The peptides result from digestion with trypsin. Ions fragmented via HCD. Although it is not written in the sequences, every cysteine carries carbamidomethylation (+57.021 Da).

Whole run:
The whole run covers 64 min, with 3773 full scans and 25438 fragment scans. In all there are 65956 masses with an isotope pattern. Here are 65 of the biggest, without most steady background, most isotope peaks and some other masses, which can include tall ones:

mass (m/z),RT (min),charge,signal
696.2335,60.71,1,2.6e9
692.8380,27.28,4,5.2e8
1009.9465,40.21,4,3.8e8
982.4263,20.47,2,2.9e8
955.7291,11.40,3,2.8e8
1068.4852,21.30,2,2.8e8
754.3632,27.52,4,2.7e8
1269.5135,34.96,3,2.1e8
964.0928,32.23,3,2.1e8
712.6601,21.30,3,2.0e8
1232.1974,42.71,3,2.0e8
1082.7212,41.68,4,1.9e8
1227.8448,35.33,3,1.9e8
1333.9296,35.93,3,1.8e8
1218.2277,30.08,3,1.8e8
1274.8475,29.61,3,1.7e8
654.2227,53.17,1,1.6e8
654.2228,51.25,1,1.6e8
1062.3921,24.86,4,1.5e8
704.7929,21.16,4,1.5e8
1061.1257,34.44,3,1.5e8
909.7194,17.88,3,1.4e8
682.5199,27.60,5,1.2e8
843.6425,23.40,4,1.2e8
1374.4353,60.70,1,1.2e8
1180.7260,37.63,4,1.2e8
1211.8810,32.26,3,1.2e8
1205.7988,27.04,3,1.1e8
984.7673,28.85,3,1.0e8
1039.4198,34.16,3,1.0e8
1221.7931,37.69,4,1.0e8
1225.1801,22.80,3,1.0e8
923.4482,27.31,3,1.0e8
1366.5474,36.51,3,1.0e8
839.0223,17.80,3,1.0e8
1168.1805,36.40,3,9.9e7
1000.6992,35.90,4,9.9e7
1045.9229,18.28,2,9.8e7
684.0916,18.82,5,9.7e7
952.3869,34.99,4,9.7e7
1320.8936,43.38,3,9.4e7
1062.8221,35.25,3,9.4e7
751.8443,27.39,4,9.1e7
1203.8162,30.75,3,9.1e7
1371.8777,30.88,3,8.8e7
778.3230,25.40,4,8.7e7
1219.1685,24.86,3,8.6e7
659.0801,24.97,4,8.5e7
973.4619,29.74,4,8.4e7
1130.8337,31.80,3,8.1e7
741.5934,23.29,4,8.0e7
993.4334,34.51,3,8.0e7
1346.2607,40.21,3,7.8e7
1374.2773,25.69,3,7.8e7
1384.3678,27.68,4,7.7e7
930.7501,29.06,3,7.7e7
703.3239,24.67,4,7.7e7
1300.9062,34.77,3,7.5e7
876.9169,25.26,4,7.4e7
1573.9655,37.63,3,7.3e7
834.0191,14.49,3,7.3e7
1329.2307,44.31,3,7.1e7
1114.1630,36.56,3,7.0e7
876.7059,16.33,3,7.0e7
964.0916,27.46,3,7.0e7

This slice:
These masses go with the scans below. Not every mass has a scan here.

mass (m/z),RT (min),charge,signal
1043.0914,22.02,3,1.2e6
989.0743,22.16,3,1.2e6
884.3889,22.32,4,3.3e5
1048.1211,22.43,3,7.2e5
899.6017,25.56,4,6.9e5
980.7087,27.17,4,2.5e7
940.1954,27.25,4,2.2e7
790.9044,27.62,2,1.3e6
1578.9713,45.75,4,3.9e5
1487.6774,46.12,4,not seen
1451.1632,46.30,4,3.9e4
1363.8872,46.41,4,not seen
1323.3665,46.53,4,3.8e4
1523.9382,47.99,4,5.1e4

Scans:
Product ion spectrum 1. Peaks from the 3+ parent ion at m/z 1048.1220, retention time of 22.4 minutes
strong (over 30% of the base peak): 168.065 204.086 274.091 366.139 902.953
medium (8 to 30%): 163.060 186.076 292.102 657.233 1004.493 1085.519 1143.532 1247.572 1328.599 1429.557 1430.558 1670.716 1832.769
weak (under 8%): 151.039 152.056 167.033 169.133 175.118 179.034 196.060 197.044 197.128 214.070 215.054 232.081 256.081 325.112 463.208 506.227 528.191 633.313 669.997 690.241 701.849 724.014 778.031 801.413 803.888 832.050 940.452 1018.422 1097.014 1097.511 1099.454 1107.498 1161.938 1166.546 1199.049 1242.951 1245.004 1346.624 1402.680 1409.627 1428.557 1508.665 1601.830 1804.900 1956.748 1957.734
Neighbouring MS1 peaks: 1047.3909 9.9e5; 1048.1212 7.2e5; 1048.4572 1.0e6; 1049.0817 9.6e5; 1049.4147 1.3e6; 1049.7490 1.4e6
Candidate peptides:
1) KAPVVNCSIAVCQR, glycosylated (about 1541 Da of glycan, composition uncertain) | 0.90
Fragment matches: HexNAc oxonium (204.086) | HexHexNAc oxonium (366.139) | HexNAc-2H2O oxonium (168.065) | Y1++ (902.953) | HexNAc-H2O oxonium (186.076) | Y2++ (1004.493) | Y3++ (1085.519) | Y5++ (1247.572) | Y4++ (1166.546) | Hex2HexNAc oxonium (528.191) | Y1+ (1804.900) | Y0++ (801.413) | y5+ (633.313) | Y5+++ (832.050) | Y4+++ (778.031) | Y3+++ (724.014) | y3+ (463.208) | Y2+++ (669.997) | Y0+ (1601.830) | internal PV-CO (169.133) | internal PV (197.128) | y12++ (701.849) | y1+ (175.118) | y12+ (1402.680) | y9+ (1107.498)

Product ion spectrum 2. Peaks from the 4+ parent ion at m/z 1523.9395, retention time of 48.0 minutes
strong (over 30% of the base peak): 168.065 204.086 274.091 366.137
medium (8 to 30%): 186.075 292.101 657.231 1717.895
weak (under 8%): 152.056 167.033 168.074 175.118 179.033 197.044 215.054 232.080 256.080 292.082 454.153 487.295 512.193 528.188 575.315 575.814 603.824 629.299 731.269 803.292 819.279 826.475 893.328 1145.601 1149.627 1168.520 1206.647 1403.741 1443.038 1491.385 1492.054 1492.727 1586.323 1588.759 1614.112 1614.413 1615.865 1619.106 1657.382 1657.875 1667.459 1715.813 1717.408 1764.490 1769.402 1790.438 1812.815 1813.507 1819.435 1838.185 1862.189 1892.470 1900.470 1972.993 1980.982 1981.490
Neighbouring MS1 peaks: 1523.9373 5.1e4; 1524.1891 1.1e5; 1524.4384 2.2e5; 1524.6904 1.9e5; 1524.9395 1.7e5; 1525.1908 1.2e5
Candidate peptides:
1) TAGWNVPIGTLRPFLNWTGPPEPIEAAVAR, glycosylated (about 2862 Da of glycan, composition uncertain) | 0.90
Fragment matches: HexNAc oxonium (204.086) | HexHexNAc oxonium (366.137) | HexNAc-2H2O oxonium (168.065) | NeuAc-H2O oxonium (274.091) | HexHexNAcNeuAc oxonium (657.231) | HexNAc-H2O oxonium (186.075) | NeuAc oxonium (292.101) | HexHexNAcFuc oxonium (512.193) | Y4++ isotope (1981.490) | Y1+Fuc++ (1790.438) | Y1++ (1717.408) | y11+ (1149.627) | Hex2HexNAc oxonium (528.188) | y8+ (826.475) | y1+ (175.118) | y12+ (1206.647) | y11++ isotope (575.814) | Y4++ (1980.982) | y5+ (487.295) | b6+ (629.299) | Y0++ (1615.865) | y11++ (575.315) | y12++ (603.824)

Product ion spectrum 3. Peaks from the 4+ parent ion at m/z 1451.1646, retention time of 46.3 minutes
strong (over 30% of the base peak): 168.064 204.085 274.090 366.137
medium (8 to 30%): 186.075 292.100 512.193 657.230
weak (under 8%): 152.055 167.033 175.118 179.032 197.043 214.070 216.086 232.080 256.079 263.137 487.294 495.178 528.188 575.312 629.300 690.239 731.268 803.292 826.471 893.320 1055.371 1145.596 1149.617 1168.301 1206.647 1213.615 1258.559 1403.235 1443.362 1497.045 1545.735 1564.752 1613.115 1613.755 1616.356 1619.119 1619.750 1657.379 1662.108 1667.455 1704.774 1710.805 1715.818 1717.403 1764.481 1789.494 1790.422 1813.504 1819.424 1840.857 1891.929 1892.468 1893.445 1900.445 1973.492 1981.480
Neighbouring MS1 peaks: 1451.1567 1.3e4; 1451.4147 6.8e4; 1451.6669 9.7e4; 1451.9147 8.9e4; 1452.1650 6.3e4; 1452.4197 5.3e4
Candidate peptides: no peptide assigned

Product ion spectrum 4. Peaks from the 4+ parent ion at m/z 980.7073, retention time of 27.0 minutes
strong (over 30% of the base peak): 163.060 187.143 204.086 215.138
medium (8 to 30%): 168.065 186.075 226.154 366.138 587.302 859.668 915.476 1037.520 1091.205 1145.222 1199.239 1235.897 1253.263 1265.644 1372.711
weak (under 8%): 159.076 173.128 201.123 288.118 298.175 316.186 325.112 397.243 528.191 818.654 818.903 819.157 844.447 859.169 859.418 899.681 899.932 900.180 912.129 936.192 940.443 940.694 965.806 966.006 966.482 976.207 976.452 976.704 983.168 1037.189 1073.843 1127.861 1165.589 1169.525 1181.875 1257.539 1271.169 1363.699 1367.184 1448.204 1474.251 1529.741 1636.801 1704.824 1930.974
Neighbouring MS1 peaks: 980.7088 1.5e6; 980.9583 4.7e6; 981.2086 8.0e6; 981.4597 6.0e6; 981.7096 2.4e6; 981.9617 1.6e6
Candidate peptides: unassigned

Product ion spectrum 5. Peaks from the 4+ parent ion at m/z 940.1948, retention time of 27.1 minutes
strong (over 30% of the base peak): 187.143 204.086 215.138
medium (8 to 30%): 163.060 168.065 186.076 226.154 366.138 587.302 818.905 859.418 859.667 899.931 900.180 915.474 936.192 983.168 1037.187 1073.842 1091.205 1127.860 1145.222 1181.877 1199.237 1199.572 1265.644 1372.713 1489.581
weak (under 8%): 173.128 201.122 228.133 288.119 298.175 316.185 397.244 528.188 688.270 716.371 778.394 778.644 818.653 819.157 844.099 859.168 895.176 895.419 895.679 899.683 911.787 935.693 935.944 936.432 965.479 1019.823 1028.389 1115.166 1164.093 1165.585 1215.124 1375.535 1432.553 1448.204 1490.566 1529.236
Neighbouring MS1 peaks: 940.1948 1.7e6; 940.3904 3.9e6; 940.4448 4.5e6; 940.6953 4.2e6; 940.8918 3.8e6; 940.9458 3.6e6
Candidate peptides: not identified

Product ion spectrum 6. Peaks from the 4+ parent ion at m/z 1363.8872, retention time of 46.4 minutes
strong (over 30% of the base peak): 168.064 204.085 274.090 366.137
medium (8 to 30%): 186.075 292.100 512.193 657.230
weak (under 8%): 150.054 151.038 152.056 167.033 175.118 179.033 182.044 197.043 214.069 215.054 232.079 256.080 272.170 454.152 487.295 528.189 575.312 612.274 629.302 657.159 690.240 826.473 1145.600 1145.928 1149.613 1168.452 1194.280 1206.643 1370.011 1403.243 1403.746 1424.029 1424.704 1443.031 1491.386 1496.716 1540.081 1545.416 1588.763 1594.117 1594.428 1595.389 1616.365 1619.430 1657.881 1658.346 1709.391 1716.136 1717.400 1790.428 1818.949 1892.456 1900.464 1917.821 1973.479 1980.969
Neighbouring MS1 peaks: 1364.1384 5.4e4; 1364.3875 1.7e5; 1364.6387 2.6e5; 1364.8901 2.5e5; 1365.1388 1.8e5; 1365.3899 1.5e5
Candidate peptides:
1) TAGWNVPIGTLRPFLN[Glycan:HexNAc4Hex6Fuc1NeuAc1]WTGPPEPIEAAVAR | 0.90
Fragment matches: HexNAc oxonium (204.085) | HexHexNAc oxonium (366.137) | HexNAc-2H2O oxonium (168.064) | NeuAc-H2O oxonium (274.090) | HexHexNAcNeuAc oxonium (657.230) | HexNAc-H2O oxonium (186.075) | NeuAc oxonium (292.100) | HexHexNAcFuc oxonium (512.193) | Y1++ (1717.400) | Hex2HexNAc oxonium (528.189) | Y1+Fuc++ (1790.428) | y11++ (575.312) | y8+ (826.473) | y12+ (1206.643) | Y4++ (1980.969) | y11+ (1149.613) | b6+ (629.302) | y1+ (175.118) | y5+ (487.295) | b6-NH3+ (612.274) | Y2++ (1818.949)

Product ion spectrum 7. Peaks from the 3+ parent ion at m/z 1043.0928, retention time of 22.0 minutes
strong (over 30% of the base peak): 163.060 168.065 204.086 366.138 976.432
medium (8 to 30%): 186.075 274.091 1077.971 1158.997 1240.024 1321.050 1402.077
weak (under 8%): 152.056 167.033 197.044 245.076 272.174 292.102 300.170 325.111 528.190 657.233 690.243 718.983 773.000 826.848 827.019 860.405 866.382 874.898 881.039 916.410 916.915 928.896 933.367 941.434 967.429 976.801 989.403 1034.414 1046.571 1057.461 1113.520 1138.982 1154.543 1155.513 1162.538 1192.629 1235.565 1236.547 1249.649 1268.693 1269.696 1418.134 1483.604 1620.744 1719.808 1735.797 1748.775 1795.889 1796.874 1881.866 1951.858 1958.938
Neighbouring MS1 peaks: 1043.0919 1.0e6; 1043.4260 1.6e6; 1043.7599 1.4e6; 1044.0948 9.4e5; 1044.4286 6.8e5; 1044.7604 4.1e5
Candidate peptides:
1) LWSSLQTHCCSQNK, glycosylated (about 1378 Da of glycan, composition uncertain) | 0.90
Fragment matches: HexNAc oxonium (204.086) | Y1++ (976.432) | HexHexNAc oxonium (366.138) | HexNAc-2H2O oxonium (168.065) | HexNAc-H2O oxonium (186.075) | Y2++ (1077.971) | Y3++ (1158.997) | Y5++ (1321.050) | Y4++ (1240.024) | Y1+ (1951.858) | Y3+++ (773.000) | Y0++ (874.898) | Hex2HexNAc oxonium (528.190) | Y2+++ (718.983) | b2+ (300.170) | Y0+ (1748.775) | Y4+++ (827.019) | Y5+++ (881.039) | a2+ (272.174) | y7+ (933.367) | y8+ (1034.414) | b9+ (1113.520)

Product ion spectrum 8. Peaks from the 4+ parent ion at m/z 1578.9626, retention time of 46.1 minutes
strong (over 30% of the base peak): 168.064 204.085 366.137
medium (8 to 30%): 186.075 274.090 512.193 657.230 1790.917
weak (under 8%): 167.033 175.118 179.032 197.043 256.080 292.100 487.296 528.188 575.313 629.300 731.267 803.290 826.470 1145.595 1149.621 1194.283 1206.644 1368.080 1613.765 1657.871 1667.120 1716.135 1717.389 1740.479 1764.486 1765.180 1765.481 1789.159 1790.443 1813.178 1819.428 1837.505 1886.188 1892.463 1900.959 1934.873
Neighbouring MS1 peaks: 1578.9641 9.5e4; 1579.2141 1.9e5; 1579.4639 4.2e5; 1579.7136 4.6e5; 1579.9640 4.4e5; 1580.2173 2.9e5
Candidate peptides: none found

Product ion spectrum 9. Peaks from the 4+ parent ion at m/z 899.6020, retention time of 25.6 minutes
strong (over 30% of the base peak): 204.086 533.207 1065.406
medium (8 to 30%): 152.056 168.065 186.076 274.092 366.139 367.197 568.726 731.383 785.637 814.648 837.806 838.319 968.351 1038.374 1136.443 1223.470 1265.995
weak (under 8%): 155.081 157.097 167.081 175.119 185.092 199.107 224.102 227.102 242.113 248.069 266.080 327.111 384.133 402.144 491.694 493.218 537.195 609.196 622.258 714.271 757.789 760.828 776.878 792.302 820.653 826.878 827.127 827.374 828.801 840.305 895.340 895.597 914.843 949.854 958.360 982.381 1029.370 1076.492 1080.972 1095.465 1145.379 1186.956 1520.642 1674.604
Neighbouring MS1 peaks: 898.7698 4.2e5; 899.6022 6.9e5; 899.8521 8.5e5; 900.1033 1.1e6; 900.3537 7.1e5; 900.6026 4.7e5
Candidate peptides:
1) CPAHSHYELCGDSCPGSCPSLSAPEGCESACR | 0.90
Fragment matches: y9+ (1065.406) | y9++ (533.207) | y11+ (1223.470) | b18++ (1038.374) | b14++ (837.806) | b23++ (1265.995) | y10+ (1136.443) | y10++ (568.726) | y8+ (968.351) | internal PS-H2O (167.081) | internal PS (185.092) | b17++ (958.360) | y4+ (493.218) | y14+ (1520.642) | y14++ (760.828) | b18-H2O++ (1029.370) | b22+++ (820.653) | b14-H2O++ (828.801) | internal PE (227.102) | b13++ (757.789) | internal SCPG (402.144) | internal PS-CO (157.097) | b8+ (982.381) | internal PE-CO (199.107) | b12++ (714.271) | y1+ (175.119) | internal PG (155.081) | internal SC (248.069) | internal PGS-H2O (224.102) | b14+ (1674.604) | internal PGS (242.113) | precursor-NH3++++ isotope (895.597) | b8++ (491.694) | b9+ (1095.465) | b16++ (914.843) | precursor-NH3++++ (895.340) | b21++ (1186.956) | y5+ (622.258)

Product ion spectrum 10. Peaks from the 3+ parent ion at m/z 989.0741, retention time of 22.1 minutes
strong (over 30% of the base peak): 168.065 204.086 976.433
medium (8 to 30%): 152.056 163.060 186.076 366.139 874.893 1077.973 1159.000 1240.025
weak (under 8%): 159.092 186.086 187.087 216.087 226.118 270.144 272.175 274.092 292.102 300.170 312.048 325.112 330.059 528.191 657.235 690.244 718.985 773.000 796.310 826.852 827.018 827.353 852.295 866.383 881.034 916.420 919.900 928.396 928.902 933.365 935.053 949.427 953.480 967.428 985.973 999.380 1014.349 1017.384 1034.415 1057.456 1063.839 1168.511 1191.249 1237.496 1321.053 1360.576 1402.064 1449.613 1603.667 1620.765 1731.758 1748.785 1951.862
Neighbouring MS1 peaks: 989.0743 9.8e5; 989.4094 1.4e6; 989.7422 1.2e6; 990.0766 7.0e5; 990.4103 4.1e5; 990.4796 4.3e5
Candidate peptides:
1) LWSSLQTHCCSQNK, glycosylated (about 1216 Da of glycan, composition uncertain) | 0.90
Fragment matches: Y1++ (976.433) | HexNAc oxonium (204.086) | HexNAc-2H2O oxonium (168.065) | HexHexNAc oxonium (366.139) | Y2++ (1077.973) | HexNAc-H2O oxonium (186.076) | Y3++ (1159.000) | Y0++ (874.893) | Y4++ (1240.025) | Y4+++ isotope (827.353) | Y3+++ (773.000) | Y2+++ (718.985) | Hex2HexNAc oxonium (528.191) | Y5++ (1321.053) | b2+ (300.170) | Y1+ (1951.862) | a2+ (272.175) | Y0+ (1748.785) | Y4+++ (827.018) | immonium W (159.092) | y7+ (933.365) | y12+ (1449.613) | y6+ (796.310) | Y5+++ (881.034) | y8-NH3+ (1017.384) | y8+ (1034.415) | b11+ (1360.576) | b8+ (953.480)

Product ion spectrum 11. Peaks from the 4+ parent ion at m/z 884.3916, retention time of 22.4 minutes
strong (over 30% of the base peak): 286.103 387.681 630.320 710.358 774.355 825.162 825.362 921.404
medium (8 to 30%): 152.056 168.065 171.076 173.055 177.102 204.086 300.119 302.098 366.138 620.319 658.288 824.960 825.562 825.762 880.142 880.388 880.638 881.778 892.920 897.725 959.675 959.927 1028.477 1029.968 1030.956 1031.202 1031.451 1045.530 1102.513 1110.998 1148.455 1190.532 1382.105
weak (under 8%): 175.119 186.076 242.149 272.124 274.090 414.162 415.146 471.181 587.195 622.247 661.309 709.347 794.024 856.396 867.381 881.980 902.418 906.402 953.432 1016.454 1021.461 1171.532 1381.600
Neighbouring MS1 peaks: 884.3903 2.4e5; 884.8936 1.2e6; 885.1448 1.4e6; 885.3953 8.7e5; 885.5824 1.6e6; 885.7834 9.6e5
Candidate peptides: not identified

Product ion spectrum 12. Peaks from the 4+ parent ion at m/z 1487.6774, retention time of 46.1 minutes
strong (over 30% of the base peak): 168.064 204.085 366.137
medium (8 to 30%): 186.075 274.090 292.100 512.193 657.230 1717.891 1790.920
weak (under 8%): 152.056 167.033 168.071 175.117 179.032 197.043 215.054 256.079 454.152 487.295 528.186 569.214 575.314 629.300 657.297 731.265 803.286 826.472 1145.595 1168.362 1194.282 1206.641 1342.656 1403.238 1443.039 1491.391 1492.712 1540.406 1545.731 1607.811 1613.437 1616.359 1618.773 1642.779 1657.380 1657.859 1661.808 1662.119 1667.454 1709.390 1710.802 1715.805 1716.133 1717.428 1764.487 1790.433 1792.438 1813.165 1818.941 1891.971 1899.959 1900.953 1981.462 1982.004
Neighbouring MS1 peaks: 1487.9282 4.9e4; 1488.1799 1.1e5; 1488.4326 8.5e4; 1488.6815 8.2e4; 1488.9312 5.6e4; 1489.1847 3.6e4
Candidate peptides:
1) TAGWNVPIGTLRPFLN[Glycan:HexNAc5Hex6Fuc1NeuAc2]WTGPPEPIEAAVAR with an M+1 precursor | 0.90
Fragment matches: HexNAc oxonium (204.085) | HexHexNAc oxonium (366.137) | HexNAc-2H2O oxonium (168.064) | HexNAc-H2O oxonium (186.075) | NeuAc-H2O oxonium (274.090) | HexHexNAcNeuAc oxonium (657.230) | HexHexNAcFuc oxonium (512.193) | NeuAc oxonium (292.100) | Hex2HexNAc oxonium (528.186) | y8+ (826.472) | y12+ (1206.641) | y11++ (575.314) | y1+ (175.117) | y5+ (487.295) | b6+ (629.300) | Y2++ (1818.941) | Y3++ (1899.959) | y15+ (1607.811)

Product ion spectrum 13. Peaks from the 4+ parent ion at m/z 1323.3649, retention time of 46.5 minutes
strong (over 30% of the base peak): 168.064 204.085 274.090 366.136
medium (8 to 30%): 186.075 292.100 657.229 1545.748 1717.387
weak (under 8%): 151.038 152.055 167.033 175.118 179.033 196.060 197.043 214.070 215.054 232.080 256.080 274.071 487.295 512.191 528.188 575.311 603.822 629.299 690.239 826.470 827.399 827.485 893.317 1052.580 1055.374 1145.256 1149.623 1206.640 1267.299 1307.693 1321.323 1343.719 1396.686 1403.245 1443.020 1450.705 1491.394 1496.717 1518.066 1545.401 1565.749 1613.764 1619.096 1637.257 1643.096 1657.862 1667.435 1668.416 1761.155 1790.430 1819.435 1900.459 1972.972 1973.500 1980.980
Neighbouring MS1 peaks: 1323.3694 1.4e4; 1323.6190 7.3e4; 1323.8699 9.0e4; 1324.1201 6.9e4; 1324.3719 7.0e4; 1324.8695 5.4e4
Candidate peptides:
1) TAGWNVPIGTLRPFLN[Glycan:HexNAc4Hex5Fuc1NeuAc1]WTGPPEPIEAAVAR | 0.90
Fragment matches: HexHexNAc oxonium (366.136) | HexNAc oxonium (204.085) | HexNAc-2H2O oxonium (168.064) | NeuAc-H2O oxonium (274.090) | HexNAc-H2O oxonium (186.075) | HexHexNAcNeuAc oxonium (657.229) | NeuAc oxonium (292.100) | Y1++ (1717.387) | Hex2HexNAc oxonium (528.188) | y11++ (575.311) | Y1+Fuc++ (1790.430) | y8+ (826.470) | y11+ (1149.623) | Y4++ (1980.980) | y12+ (1206.640) | HexHexNAcFuc oxonium (512.191) | b6+ (629.299) | Y1+++ (1145.256) | y1+ (175.118) | y5+ (487.295) | y13+ (1307.693) | y12++ (603.822)

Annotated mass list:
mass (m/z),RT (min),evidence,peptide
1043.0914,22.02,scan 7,LWSSLQTHCCSQNK carrying about 1378 Da of N-glycan of unsettled composition
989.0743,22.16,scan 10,LWSSLQTHCCSQNK plus an N-glycan near 1216 Da; its composition is open
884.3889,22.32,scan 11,not assigned
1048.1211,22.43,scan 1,KAPVVNCSIAVCQR carrying about 1541 Da of N-glycan of unsettled composition
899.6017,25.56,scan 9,CPAHSHYELCGDSCPGSCPSLSAPEGCESACR
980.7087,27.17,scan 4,not assigned
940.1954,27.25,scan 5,not assigned
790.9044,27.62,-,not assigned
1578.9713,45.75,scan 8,not assigned
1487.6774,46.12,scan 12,TAGWNVPIGTLRPFLN[Glycan:HexNAc5Hex6Fuc1NeuAc2]WTGPPEPIEAAVAR with an M+1 precursor
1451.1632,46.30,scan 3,not assigned
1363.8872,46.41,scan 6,TAGWNVPIGTLRPFLN[Glycan:HexNAc4Hex6Fuc1NeuAc1]WTGPPEPIEAAVAR
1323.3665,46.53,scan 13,TAGWNVPIGTLRPFLN[Glycan:HexNAc4Hex5Fuc1NeuAc1]WTGPPEPIEAAVAR
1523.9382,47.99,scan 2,"TAGWNVPIGTLRPFLNWTGPPEPIEAAVAR with an N-glycan of about 2862 Da, composition not settled"